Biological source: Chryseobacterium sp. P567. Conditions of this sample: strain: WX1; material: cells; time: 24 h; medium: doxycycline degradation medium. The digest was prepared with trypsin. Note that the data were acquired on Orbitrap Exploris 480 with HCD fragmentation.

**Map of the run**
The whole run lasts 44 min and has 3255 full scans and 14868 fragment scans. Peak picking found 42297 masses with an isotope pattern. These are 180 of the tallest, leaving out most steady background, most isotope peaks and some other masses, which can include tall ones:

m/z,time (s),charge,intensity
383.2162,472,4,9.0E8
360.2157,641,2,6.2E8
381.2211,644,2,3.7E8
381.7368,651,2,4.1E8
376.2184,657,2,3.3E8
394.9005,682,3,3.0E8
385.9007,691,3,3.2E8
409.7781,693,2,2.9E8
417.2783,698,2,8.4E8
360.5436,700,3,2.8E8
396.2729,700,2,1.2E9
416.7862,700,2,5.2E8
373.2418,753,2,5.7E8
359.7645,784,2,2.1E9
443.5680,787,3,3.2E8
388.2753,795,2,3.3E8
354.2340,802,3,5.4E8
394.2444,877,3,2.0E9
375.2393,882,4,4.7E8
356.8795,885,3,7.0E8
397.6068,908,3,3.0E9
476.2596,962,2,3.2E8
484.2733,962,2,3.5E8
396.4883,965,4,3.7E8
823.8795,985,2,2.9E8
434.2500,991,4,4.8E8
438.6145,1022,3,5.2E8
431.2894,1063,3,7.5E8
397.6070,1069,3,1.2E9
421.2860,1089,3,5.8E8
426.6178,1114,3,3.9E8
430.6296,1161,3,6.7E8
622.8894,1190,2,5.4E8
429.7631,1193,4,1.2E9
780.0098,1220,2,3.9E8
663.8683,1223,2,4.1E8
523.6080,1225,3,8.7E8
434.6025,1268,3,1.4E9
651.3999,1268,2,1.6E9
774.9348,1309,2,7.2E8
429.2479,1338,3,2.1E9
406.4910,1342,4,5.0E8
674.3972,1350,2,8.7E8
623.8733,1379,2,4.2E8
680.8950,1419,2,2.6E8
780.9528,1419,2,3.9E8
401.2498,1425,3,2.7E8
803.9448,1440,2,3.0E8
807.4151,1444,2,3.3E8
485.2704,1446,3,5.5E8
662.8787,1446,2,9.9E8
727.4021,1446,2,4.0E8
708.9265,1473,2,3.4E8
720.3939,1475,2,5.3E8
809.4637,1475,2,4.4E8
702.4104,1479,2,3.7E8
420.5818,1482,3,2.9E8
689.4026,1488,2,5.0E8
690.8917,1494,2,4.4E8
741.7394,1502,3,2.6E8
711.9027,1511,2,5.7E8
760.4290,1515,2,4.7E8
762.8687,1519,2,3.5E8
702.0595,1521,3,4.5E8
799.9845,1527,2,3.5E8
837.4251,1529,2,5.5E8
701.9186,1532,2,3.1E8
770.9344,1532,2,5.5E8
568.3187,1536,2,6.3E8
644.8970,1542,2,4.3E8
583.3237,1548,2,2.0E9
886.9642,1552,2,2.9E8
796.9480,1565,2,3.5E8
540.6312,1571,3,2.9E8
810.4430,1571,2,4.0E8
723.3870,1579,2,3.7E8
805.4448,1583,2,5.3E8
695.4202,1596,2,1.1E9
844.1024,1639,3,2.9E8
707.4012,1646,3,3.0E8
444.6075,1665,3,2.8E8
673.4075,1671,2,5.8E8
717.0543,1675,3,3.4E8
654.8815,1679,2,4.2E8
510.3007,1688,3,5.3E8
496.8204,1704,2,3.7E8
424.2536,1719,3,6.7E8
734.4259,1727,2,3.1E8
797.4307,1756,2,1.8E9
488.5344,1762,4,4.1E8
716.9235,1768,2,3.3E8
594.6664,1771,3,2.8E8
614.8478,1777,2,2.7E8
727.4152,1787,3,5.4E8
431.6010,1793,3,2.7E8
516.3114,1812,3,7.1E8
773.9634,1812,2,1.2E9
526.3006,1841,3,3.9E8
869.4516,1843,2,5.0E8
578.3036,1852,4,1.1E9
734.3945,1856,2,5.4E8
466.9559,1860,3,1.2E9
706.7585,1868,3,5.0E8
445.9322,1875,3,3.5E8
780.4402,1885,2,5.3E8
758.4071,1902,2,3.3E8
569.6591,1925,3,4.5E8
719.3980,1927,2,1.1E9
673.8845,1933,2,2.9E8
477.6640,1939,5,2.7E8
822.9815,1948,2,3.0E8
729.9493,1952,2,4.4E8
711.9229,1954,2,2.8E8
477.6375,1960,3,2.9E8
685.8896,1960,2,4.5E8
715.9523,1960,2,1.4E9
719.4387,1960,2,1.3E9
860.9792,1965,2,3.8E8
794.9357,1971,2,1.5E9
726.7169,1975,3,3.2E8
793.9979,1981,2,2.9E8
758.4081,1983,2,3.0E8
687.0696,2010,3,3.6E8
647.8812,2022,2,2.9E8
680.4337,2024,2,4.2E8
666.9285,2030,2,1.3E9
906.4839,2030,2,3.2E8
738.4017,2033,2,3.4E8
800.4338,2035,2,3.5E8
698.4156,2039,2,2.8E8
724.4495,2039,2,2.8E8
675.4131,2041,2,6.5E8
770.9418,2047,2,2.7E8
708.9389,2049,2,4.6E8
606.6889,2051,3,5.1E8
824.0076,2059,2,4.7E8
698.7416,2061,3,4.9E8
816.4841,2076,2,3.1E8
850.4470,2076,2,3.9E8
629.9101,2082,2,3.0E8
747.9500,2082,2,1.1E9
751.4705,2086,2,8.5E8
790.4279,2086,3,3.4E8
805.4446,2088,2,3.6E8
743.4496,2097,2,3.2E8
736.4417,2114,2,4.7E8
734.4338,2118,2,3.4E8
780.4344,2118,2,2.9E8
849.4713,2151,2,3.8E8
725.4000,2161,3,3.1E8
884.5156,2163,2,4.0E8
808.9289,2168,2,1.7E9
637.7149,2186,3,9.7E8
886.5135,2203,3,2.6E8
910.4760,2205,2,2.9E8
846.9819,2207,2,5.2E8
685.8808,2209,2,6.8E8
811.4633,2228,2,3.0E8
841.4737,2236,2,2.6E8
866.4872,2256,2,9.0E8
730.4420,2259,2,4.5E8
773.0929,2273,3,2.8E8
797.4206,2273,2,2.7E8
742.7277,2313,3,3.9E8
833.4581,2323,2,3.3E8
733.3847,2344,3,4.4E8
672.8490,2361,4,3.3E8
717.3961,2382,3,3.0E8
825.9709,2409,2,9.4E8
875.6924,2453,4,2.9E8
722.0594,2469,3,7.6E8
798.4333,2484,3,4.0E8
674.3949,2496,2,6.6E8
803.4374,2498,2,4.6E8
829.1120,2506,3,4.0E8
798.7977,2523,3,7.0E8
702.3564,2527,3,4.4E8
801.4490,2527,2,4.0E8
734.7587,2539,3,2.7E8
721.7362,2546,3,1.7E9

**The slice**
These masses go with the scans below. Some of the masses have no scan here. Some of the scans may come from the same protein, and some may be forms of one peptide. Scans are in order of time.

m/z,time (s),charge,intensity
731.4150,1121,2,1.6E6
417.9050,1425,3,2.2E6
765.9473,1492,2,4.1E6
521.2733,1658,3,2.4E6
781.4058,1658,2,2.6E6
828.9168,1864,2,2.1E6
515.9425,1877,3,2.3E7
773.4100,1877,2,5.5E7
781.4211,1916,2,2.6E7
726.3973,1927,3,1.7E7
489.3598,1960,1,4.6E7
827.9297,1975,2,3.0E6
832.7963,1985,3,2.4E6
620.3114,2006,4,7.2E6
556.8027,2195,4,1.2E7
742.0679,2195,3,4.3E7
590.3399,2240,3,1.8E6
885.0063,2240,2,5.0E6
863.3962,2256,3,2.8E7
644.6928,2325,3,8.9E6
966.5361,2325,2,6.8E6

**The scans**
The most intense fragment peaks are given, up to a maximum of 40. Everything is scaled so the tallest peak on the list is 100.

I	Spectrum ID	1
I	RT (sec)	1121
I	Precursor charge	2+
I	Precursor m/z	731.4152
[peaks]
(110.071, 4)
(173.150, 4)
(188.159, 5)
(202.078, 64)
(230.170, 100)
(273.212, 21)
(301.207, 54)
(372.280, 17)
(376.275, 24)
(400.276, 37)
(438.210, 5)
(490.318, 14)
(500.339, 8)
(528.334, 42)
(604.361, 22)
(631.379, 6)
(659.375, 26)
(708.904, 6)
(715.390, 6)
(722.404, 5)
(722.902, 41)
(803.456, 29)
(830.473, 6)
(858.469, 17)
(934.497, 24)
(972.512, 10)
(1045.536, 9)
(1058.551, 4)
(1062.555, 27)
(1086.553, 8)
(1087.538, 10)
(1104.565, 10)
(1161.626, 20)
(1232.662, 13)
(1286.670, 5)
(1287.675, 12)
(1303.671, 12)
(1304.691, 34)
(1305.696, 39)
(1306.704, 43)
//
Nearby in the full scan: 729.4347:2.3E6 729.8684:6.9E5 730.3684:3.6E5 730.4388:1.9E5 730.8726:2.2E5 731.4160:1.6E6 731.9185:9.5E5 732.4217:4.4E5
Peak assignments: 376.275 -> y1 +K[TMT6plex]; 490.318 -> y2 +N; 604.361 -> y3 +N; 803.456 -> y5 +QA; 1062.555 -> y7 +VC[Carbamidomethyl]; 400.276 -> b2 +[TMT6plex]-GI; 659.375 -> b4 +VC[Carbamidomethyl]; 858.469 -> b6 +QA; 972.512 -> b7 +N; 1086.553 -> b8 +N; 1045.536 -> y7-NH3; 372.280 -> a2; 631.379 -> a4; 830.473 -> a6; 722.404 -> precursor-H2O^2; 722.902 -> precursor-NH3^2; 230.170 -> cleaved tag
Assignment: [TMT6plex]-GIVC[Carbamidomethyl]QANNK[TMT6plex], medium

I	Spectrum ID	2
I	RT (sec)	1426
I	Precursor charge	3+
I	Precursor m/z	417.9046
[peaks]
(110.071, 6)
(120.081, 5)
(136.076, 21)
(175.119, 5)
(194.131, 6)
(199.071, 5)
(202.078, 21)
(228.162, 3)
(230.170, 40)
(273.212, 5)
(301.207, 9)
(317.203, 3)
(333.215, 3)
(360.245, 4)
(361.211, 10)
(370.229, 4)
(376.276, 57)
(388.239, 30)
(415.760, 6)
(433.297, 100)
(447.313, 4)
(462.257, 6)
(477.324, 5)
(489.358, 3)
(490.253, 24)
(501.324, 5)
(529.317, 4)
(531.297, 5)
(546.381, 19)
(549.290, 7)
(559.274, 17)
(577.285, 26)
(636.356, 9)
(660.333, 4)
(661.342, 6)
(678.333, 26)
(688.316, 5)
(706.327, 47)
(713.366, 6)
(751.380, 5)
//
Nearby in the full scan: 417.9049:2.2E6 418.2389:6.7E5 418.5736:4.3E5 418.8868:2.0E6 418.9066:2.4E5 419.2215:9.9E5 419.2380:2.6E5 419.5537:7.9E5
Peak assignments: 376.276 -> y1 +K[TMT6plex]; 433.297 -> y2 +G; 546.381 -> y3 +L; 361.211 -> b1 +[TMT6plex]-M; 490.253 -> b2 +E; 577.285 -> b3 +S; 706.327 -> b4 +E; 559.274 -> b3-H2O; 688.316 -> b4-H2O; 333.215 -> a1; 462.257 -> a2; 549.290 -> a3; 678.333 -> a4; 230.170 -> cleaved tag
Assignment: [TMT6plex]-MESELGK[TMT6plex], fairly high

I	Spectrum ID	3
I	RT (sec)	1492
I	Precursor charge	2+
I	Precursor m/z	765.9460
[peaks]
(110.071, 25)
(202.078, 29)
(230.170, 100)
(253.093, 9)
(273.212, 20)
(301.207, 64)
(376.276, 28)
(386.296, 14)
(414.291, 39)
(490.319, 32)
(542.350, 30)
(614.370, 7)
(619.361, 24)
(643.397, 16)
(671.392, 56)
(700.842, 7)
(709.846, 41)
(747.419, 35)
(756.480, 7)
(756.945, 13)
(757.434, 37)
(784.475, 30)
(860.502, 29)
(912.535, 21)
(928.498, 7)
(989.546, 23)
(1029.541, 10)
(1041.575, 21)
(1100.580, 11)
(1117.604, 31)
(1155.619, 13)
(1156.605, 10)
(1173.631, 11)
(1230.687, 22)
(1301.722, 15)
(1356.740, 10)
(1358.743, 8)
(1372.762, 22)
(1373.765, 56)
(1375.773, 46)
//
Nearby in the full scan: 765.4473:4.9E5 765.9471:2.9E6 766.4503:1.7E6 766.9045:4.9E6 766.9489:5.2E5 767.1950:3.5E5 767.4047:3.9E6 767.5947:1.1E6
Peak assignments: 376.276 -> y1 +K[TMT6plex]; 490.319 -> y2 +N; 619.361 -> y3 +E; 747.419 -> y4 +Q; 860.502 -> y5 +I; 989.546 -> y6 +E; 1117.604 -> y7 +Q; 1230.687 -> y8 +I; 301.207 -> b1 +[TMT6plex]-A; 414.291 -> b2 +I; 542.350 -> b3 +Q; 671.392 -> b4 +E; 784.475 -> b5 +I; 912.535 -> b6 +Q; 1041.575 -> b7 +E; 1155.619 -> b8 +N; 1100.580 -> y7-NH3; 273.212 -> a1; 386.296 -> a2; 643.397 -> a4; 756.480 -> a5; 756.945 -> precursor-H2O^2; 757.434 -> precursor-NH3^2; 230.170 -> cleaved tag
Assignment: [TMT6plex]-AIQEIQENK[TMT6plex], high

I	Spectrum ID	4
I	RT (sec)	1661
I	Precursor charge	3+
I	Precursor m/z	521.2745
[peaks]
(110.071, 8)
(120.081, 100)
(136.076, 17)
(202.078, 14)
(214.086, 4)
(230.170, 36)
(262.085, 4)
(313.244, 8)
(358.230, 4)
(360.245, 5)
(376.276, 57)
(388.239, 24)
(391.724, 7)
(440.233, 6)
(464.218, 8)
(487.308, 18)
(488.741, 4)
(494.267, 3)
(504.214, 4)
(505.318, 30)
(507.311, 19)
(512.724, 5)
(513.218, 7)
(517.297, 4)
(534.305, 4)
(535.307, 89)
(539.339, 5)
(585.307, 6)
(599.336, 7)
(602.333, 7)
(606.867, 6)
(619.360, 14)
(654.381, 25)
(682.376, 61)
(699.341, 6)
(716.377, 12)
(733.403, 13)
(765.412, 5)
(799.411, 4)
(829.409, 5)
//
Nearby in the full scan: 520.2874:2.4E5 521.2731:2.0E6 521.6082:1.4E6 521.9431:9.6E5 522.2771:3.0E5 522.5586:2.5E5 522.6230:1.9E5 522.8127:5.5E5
Peak assignments: 376.276 -> y1 +K[TMT6plex]; 505.318 -> y2 +E; 619.360 -> y3 +N; 733.403 -> y4 +N; 388.239 -> b2 +[TMT6plex]-GT; 535.307 -> b3 +F; 682.376 -> b4 +F; 829.409 -> b5 +M[Oxidation]; 487.308 -> y2-H2O; 602.333 -> y3-NH3; 716.377 -> y4-NH3; 517.297 -> b3-H2O; 765.412 -> b5-CH4SO; 360.245 -> a2; 507.311 -> a3; 654.381 -> a4; 262.085 -> M[Oxidation]N internal; 120.081 -> imm. F; 230.170 -> cleaved tag
Assignment: [TMT6plex]-GTFFM[Oxidation]NNEK[TMT6plex], high

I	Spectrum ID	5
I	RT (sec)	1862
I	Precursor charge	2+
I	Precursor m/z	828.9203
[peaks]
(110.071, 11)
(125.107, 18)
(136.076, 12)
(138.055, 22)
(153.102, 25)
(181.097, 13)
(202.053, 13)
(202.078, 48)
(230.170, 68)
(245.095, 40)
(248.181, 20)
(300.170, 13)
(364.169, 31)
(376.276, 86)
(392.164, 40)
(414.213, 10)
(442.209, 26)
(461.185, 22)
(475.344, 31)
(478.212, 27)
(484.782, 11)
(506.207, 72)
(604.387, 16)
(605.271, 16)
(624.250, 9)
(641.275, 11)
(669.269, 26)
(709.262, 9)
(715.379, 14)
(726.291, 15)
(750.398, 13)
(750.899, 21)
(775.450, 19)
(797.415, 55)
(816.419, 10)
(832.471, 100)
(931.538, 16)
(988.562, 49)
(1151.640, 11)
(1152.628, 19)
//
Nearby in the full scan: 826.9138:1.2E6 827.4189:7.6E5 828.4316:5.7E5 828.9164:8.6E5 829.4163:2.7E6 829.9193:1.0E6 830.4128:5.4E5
Peak assignments: 376.276 -> y1 +K[TMT6plex]; 475.344 -> y2 +V; 604.387 -> y3 +E; 775.450 -> y5 +GN; 832.471 -> y6 +G; 931.538 -> y7 +V; 988.562 -> y8 +G; 245.095 -> b2 +[Acetyl]-AM; 392.164 -> b3 +F; 506.207 -> b4 +N; 669.269 -> b5 +Y; 726.291 -> b6 +G; 709.262 -> b6-NH3; 364.169 -> a3; 478.212 -> a4; 641.275 -> a5; 136.076 -> imm. Y; 230.170 -> cleaved tag
Assignment: [Acetyl]-AMFNYGVGGNEVK[TMT6plex], fairly high

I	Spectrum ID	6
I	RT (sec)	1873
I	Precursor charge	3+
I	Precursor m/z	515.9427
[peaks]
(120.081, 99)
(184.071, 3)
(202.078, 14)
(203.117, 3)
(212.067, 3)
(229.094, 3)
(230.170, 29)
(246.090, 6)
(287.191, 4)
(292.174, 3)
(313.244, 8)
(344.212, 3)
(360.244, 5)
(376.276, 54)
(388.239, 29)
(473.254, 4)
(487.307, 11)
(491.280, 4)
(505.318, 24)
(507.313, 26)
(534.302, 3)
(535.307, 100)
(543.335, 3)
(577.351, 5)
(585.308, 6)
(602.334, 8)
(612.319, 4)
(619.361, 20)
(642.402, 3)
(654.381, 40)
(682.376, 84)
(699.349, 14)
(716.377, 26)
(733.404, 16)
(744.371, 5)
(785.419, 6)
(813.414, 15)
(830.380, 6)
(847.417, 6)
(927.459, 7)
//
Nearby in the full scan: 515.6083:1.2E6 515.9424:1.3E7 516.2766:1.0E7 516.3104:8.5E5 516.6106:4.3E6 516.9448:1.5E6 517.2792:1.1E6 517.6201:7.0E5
Against scan 4, this peptide measures about 16.00 Da lighter. The peaks in common include that scan's b2, b3, b4, y1, y2, y3 and y4. Shifted by that mass: scan 4's b5 to 813.414.
Peak assignments: 376.276 -> y1 +K[TMT6plex]; 505.318 -> y2 +E; 619.361 -> y3 +N; 733.404 -> y4 +N; 287.191 -> b1 +[TMT6plex]-G; 388.239 -> b2 +T; 535.307 -> b3 +F; 682.376 -> b4 +F; 813.414 -> b5 +M; 927.459 -> b6 +N; 487.307 -> y2-H2O; 602.334 -> y3-NH3; 716.377 -> y4-NH3; 847.417 -> y5-NH3; 360.244 -> a2; 507.313 -> a3; 654.381 -> a4; 785.419 -> a5; 229.094 -> NN internal; 246.090 -> MN internal; 120.081 -> imm. F; 230.170 -> cleaved tag
Assignment: [TMT6plex]-GTFFMNNEK[TMT6plex], high

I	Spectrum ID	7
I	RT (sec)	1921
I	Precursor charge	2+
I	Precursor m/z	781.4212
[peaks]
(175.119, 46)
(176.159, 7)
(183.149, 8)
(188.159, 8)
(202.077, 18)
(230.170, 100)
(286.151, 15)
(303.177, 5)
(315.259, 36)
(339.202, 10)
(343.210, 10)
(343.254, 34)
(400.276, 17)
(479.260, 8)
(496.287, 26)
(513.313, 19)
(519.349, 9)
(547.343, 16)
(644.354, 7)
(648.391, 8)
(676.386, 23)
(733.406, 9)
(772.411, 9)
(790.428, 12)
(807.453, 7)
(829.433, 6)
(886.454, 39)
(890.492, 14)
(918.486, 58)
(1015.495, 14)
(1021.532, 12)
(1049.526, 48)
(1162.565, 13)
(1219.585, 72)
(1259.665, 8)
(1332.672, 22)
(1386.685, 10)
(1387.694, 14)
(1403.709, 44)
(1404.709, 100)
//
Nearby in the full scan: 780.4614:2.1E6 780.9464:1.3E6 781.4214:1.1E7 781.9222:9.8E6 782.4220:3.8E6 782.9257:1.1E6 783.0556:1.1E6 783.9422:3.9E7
Peak assignments: 175.119 -> y1 +R; 303.177 -> y2 +Q; 513.313 -> y4 +PL; 644.354 -> y5 +M; 772.411 -> y6 +Q; 829.433 -> y7 +G; 886.454 -> y8 +G; 1015.495 -> y9 +E; 1162.565 -> y10 +F; 1219.585 -> y11 +G; 343.254 -> b1 +[TMT6plex]-I; 400.276 -> b2 +G; 547.343 -> b3 +F; 676.386 -> b4 +E; 733.406 -> b5 +G; 790.428 -> b6 +G; 918.486 -> b7 +Q; 1049.526 -> b8 +M; 1259.665 -> b10 +PL; 286.151 -> y2-NH3; 496.287 -> y4-NH3; 315.259 -> a1; 519.349 -> a3; 648.391 -> a4; 890.492 -> a7; 1021.532 -> a8; 339.202 -> PLQ internal; 230.170 -> cleaved tag
Assignment: [TMT6plex]-IGFEGGQMPLQR, high

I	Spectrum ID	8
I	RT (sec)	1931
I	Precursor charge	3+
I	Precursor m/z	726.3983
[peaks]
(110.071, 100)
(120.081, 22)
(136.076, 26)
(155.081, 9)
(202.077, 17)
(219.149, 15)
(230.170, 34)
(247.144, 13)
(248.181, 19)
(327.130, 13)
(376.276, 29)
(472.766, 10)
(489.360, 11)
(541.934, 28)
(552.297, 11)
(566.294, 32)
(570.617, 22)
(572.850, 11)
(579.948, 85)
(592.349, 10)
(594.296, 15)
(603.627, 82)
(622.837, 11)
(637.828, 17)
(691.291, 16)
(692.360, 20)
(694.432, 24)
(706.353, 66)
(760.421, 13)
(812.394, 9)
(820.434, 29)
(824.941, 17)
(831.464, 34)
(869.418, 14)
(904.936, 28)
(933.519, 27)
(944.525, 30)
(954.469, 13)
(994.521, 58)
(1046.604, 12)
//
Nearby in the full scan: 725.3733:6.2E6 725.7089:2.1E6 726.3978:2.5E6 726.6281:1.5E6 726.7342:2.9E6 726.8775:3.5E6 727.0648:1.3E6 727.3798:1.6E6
Peak assignments: 376.276 -> y1 +K[TMT6plex]; 592.349 -> y3 +SE; 820.434 -> y5 +NN; 933.519 -> y6 +I; 1046.604 -> y7 +L; 760.421 -> b5; 831.464 -> b6 +A; 994.521 -> b7 +Y; 566.294 -> b8^2 +H; 622.837 -> b9^2 +L; 110.071 -> imm. H; 136.076 -> imm. Y; 230.170 -> cleaved tag
Assignment: [TMT6plex]-QTMLGAYHLINNSEK[TMT6plex], high

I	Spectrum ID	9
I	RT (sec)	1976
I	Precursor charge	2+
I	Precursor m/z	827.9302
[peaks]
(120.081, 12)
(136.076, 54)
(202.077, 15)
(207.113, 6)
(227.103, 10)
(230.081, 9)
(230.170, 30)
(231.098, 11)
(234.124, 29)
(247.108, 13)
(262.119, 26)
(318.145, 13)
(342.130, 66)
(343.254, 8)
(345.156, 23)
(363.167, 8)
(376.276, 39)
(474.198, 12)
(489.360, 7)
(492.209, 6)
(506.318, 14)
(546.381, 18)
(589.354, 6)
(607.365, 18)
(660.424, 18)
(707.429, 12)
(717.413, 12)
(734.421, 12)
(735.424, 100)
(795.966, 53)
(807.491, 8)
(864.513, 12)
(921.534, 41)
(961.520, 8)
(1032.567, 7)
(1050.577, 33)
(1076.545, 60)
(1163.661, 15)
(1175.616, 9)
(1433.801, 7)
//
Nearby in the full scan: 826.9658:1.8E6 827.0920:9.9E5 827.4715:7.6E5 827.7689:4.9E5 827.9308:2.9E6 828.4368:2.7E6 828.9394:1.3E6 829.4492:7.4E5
Peak assignments: 376.276 -> y1 +K[TMT6plex]; 489.360 -> y2 +I; 546.381 -> y3 +G; 660.424 -> y4 +N; 807.491 -> y5 +F; 864.513 -> y6 +G; 921.534 -> y7 +G; 1050.577 -> y8 +E; 1163.661 -> y9 +I; 262.119 -> b2 +NF; 363.167 -> b3 +T; 492.209 -> b4 +E; 1032.567 -> y8-H2O; 345.156 -> b3-H2O; 474.198 -> b4-H2O; 234.124 -> a2; 120.081 -> imm. F; 230.170 -> cleaved tag
Assignment: NFTEIEGGFNGIK[TMT6plex], fairly high

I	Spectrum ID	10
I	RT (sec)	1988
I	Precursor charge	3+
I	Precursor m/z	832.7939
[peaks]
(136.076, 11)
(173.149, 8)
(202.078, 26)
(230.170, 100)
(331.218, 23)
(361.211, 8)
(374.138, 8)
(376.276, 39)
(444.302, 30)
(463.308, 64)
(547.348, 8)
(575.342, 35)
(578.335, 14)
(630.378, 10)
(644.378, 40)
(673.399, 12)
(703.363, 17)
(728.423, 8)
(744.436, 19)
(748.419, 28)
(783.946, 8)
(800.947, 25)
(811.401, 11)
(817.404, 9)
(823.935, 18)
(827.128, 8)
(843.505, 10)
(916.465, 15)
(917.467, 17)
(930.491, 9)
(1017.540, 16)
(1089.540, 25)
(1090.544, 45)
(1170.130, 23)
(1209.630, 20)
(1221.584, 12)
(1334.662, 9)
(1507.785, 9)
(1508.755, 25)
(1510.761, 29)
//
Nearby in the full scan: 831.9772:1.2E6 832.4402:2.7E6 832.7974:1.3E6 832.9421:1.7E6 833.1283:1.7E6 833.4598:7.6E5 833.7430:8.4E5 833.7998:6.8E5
Peak assignments: 376.276 -> y1 +K[TMT6plex]; 463.308 -> y2 +S; 578.335 -> y3 +N[Deamidated]; 1209.630 -> y10; 783.946 -> y11^2 +K[TMT6plex]; 361.211 -> b1 +[TMT6plex]-M; 703.363 -> b4 +NLN[Deamidated]; 817.404 -> b5 +N; 930.491 -> b6 +I; 644.378 -> b7^2 +K[TMT6plex]; 728.423 -> b9^2 +PA; 1017.540 -> b15^2; 827.128 -> precursor-NH3^3; 230.170 -> cleaved tag
Assignment: [TMT6plex]-MNLN[Deamidated]NIK[TMT6plex]PAAGSTFN[Deamidated]SK[TMT6plex], medium; alternatively [TMT6plex]-MN[Deamidated]LNNIK[TMT6plex]PAAGSTFN[Deamidated]SK[TMT6plex], very low

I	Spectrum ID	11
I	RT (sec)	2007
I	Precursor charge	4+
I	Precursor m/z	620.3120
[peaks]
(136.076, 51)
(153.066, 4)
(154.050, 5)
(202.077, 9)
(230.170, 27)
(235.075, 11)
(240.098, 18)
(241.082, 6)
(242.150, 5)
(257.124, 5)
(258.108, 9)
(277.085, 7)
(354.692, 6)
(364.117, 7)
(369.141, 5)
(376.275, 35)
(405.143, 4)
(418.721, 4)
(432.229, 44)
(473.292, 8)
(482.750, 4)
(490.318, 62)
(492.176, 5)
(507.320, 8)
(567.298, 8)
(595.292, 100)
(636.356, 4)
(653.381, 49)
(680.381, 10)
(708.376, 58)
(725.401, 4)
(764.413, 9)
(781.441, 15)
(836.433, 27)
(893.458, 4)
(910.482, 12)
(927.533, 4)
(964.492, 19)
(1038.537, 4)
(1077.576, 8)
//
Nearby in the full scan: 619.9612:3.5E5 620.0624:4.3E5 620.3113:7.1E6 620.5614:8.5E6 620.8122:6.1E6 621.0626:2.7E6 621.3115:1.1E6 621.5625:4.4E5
Peak assignments: 376.275 -> y1 +K[TMT6plex]; 490.318 -> y2 +N; 653.381 -> y3 +Y; 781.441 -> y4 +Q; 910.482 -> y5 +E; 1038.537 -> y6 +Q; 432.229 -> b2 +[TMT6plex]-SD; 595.292 -> b3 +Y; 708.376 -> b4 +L; 836.433 -> b5 +Q; 964.492 -> b6 +Q; 1077.576 -> b7 +L; 473.292 -> y2-NH3; 636.356 -> y3-NH3; 764.413 -> y4-NH3; 893.458 -> y5-NH3; 567.298 -> a3; 680.381 -> a4; 235.075 -> SM[Oxidation] internal; 240.098 -> EQ-H2O internal; 242.150 -> LQ internal; 257.124 -> QQ internal; 258.108 -> EQ internal; 277.085 -> M[Oxidation]E internal; 364.117 -> SM[Oxidation]E internal; 405.143 -> M[Oxidation]EQ internal; 492.176 -> SM[Oxidation]EQ internal; 136.076 -> imm. Y; 230.170 -> cleaved tag
Assignment: [TMT6plex]-SDYLQQLSM[Oxidation]EQEQYNK[TMT6plex], high

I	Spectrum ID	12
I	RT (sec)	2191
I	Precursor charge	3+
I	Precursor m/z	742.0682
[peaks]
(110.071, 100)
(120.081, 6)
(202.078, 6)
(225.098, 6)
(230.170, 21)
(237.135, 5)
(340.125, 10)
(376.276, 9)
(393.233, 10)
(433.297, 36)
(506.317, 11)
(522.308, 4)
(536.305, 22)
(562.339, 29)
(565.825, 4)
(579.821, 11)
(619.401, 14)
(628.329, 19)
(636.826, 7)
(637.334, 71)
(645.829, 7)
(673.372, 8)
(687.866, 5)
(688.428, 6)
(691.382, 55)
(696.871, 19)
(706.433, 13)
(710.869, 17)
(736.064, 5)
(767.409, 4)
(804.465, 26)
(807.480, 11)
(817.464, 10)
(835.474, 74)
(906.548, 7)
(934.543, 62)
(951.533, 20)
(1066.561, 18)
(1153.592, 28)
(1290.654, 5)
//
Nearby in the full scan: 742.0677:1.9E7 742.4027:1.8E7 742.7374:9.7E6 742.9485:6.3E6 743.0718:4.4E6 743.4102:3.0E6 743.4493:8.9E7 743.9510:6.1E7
Peak assignments: 376.276 -> y1 +K[TMT6plex]; 433.297 -> y2 +G; 562.339 -> y3 +E; 691.382 -> y4 +E; 804.465 -> y5 +I; 951.533 -> y6 +F; 1066.561 -> y7 +D; 1153.592 -> y8 +S; 1290.654 -> y9 +H; 645.829 -> y9^2; 393.233 -> b1 +[TMT6plex]-Y; 506.317 -> b2 +I; 619.401 -> b3 +L; 706.433 -> b4 +S; 835.474 -> b5 +E; 934.543 -> b6 +V; 536.305 -> b7^2 +H; 579.821 -> b8^2 +S; 637.334 -> b9^2 +D; 710.869 -> b10^2 +F; 767.409 -> b11^2 +I; 673.372 -> y4-H2O; 636.826 -> y9-H2O^2; 688.428 -> b4-H2O; 817.464 -> b5-H2O; 628.329 -> b9-H2O^2; 807.480 -> a5; 906.548 -> a6; 736.064 -> precursor-H2O^3; 225.098 -> HS internal; 237.135 -> VH internal; 340.125 -> HSD internal; 110.071 -> imm. H; 120.081 -> imm. F; 230.170 -> cleaved tag
Assignment: [TMT6plex]-YILSEVHSDFIEEGK[TMT6plex], high

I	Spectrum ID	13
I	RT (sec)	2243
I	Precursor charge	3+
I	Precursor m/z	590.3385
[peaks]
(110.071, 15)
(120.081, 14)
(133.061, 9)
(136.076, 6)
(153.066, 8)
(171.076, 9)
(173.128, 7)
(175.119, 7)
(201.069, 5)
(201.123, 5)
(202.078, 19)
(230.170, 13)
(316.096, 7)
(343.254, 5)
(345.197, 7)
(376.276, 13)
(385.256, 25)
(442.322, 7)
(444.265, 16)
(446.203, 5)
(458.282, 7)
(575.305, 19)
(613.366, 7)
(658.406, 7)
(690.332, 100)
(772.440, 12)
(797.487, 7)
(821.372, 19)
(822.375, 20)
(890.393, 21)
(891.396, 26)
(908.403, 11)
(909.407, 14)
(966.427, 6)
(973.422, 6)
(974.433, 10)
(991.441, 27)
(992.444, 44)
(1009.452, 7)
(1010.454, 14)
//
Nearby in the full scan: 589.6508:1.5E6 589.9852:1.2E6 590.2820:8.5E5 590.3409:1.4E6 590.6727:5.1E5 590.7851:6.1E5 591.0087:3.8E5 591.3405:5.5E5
Peak assignments: 175.119 -> y1 +R; 385.256 -> y3 +PL; 613.366 -> y5 +ID; 797.487 -> y7 +AI; 343.254 -> b1 +[TMT6plex]-I; 442.322 -> b2 +V; 772.440 -> b5 +SEN; 230.170 -> cleaved tag
Assignment: [TMT6plex]-IVSENEAAIIDPLR, fairly high

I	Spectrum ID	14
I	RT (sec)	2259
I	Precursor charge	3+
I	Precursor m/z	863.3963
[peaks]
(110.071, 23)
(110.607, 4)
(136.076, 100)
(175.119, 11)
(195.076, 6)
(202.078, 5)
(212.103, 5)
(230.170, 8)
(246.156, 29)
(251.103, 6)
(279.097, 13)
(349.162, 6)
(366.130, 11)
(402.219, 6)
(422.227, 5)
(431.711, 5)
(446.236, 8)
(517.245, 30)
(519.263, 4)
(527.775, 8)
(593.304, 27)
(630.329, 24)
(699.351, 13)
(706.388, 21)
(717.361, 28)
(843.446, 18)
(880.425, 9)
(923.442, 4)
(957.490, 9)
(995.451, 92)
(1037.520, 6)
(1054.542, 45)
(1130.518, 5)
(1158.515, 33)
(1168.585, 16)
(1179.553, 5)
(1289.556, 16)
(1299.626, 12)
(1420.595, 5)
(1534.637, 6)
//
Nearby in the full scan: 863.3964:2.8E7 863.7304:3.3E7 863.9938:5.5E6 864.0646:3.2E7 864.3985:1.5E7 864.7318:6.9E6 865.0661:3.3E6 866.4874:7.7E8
Peak assignments: 175.119 -> y1 +R; 246.156 -> y2 +A; 446.236 -> y4 +AE; 593.304 -> y5 +F; 706.388 -> y6 +L; 843.446 -> y7 +H; 422.227 -> y7^2; 957.490 -> y8 +N; 1054.542 -> y9 +P; 527.775 -> y9^2; 1168.585 -> y10 +N; 1299.626 -> y11 +M; 402.219 -> b2 +[TMT6plex]-GD; 517.245 -> b3 +D; 630.329 -> b4 +I; 717.361 -> b5 +S; 880.425 -> b6 +Y; 995.451 -> b7 +D; 1158.515 -> b8 +Y; 1289.556 -> b9 +M; 1420.595 -> b10 +M; 1534.637 -> b11 +N; 1037.520 -> y9-NH3; 519.263 -> y9-NH3^2; 699.351 -> b5-H2O; 1130.518 -> a8; 212.103 -> NP internal; 251.103 -> SY internal; 279.097 -> YD internal; 349.162 -> PNH internal; 366.130 -> SYD internal; 110.071 -> imm. H; 136.076 -> imm. Y; 230.170 -> cleaved tag
Assignment: [TMT6plex]-GDDISYDYMMNPNHLFAEAR, high

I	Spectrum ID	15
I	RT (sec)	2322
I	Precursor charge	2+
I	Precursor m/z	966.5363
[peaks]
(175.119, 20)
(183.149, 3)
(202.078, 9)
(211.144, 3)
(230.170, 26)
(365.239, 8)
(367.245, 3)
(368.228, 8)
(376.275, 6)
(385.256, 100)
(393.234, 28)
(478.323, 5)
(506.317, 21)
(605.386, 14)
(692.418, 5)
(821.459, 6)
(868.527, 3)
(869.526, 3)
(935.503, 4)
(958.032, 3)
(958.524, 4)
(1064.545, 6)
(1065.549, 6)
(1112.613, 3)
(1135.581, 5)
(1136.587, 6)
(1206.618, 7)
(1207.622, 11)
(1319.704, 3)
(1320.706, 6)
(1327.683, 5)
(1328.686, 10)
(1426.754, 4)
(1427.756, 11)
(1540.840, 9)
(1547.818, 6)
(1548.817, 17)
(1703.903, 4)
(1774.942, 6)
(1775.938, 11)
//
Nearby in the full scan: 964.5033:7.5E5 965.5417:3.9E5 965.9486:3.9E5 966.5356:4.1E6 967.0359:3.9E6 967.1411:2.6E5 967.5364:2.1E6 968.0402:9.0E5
Relative to scan 13, the neutral mass is about 163.06 Da heavier. Recurring here: scan 13's y1 and y3. Moved by the same mass: scan 13's b1 to 506.317 (b2 here), b2 to 605.386 (b3 here), b5 to 935.503 (b6 here).
Peak assignments: 175.119 -> y1 +R; 385.256 -> y3 +PL; 868.527 -> y8; 1327.683 -> y12; 1426.754 -> y13 +V; 393.234 -> b1 +[TMT6plex]-Y; 506.317 -> b2 +I; 605.386 -> b3 +V; 692.418 -> b4 +S; 821.459 -> b5 +E; 935.503 -> b6 +N; 1064.545 -> b7 +E; 1135.581 -> b8 +A; 1206.618 -> b9 +A; 1319.704 -> b10 +I; 1547.818 -> b12 +ID; 367.245 -> y3-H2O; 368.228 -> y3-NH3; 365.239 -> a1; 478.323 -> a2; 183.149 -> PL-CO internal; 211.144 -> PL internal; 230.170 -> cleaved tag; 869.526 -> y8 M+1; 1065.549 -> b7 M+1; 1136.587 -> b8 M+1
Assignment: [TMT6plex]-YIVSENEAAIIDPLR, high

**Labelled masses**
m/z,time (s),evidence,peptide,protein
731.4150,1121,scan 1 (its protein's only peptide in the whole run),[TMT6plex]-GIVC[Carbamidomethyl]QANNK[TMT6plex] (uncertain),"Uncharacterized protein (A0ABN7CDE5), if the peptide is right (rests on one peptide)"
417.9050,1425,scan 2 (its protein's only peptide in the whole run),[TMT6plex]-MESELGK[TMT6plex],Cell division protein FtsL (A0A0N0ZXA1) (rests on one peptide)
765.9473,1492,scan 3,[TMT6plex]-AIQEIQENK[TMT6plex],Type VI secretion system contractile sheath small subunit (A0A411DQP1)
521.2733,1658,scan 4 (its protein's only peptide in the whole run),[TMT6plex]-GTFFM[Oxidation]NNEK[TMT6plex],PorT family protein (A0A411DLV0) (rests on one peptide)
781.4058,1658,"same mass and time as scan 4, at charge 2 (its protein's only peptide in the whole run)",[TMT6plex]-GTFFM[Oxidation]NNEK[TMT6plex],PorT family protein (A0A411DLV0) (rests on one peptide)
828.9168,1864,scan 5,[Acetyl]-AMFNYGVGGNEVK[TMT6plex],Type VI secretion system contractile sheath small subunit (A0A411DQP1)
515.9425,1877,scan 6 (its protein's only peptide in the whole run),[TMT6plex]-GTFFMNNEK[TMT6plex],PorT family protein (A0A411DLV0) (rests on one peptide)
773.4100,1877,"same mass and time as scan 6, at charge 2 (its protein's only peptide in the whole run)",[TMT6plex]-GTFFMNNEK[TMT6plex],PorT family protein (A0A411DLV0) (rests on one peptide)
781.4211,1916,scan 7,[TMT6plex]-IGFEGGQMPLQR,rplO
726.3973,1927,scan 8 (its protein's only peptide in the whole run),[TMT6plex]-QTMLGAYHLINNSEK[TMT6plex],proC (rests on one peptide)
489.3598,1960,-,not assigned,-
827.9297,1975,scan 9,NFTEIEGGFNGIK[TMT6plex],MBL fold metallo-hydrolase (A0A411DP71)
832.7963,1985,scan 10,[TMT6plex]-MNLN[Deamidated]NIK[TMT6plex]PAAGSTFN[Deamidated]SK[TMT6plex] (site uncertain),rplO
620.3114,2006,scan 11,[TMT6plex]-SDYLQQLSM[Oxidation]EQEQYNK[TMT6plex],Type VI secretion system contractile sheath small subunit (A0A411DQP1)
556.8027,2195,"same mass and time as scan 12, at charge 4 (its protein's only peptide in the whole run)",[TMT6plex]-YILSEVHSDFIEEGK[TMT6plex],DUF4286 family protein (A0A411DID8) (rests on one peptide)
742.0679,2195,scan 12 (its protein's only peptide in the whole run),[TMT6plex]-YILSEVHSDFIEEGK[TMT6plex],DUF4286 family protein (A0A411DID8) (rests on one peptide)
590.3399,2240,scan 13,[TMT6plex]-IVSENEAAIIDPLR,a variant or close relative of MBL fold metallo-hydrolase (A0A411DP71)
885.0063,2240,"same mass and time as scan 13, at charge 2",[TMT6plex]-IVSENEAAIIDPLR,a variant or close relative of MBL fold metallo-hydrolase (A0A411DP71)
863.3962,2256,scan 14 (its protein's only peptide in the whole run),[TMT6plex]-GDDISYDYMMNPNHLFAEAR,Uncharacterized protein (A0A411DQI2) (rests on one peptide)
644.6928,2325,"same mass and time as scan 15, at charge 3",[TMT6plex]-YIVSENEAAIIDPLR,a variant or close relative of MBL fold metallo-hydrolase (A0A411DP71)
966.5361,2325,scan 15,[TMT6plex]-YIVSENEAAIIDPLR,a variant or close relative of MBL fold metallo-hydrolase (A0A411DP71)

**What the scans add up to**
- Scans 3, 5 and 11: 3 peptides of Type VI secretion system contractile sheath small subunit (EU348_16565, A0A411DQP1, Chryseobacterium indologenes). These scans cover residues 40-52, 58-66 and 134-149 of its 186 residues.
- Scans 7 and 10: 2 peptides of Large ribosomal subunit protein uL15 (rplO, A0A411DNF7, Chryseobacterium indologenes). These scans cover residues 1-17 and 48-59 of its 149 residues.
- Scans 9, 13 and 15: 3 peptides of MBL fold metallo-hydrolase (EU348_13680, A0A411DP71, Chryseobacterium indologenes) or of its close relatives.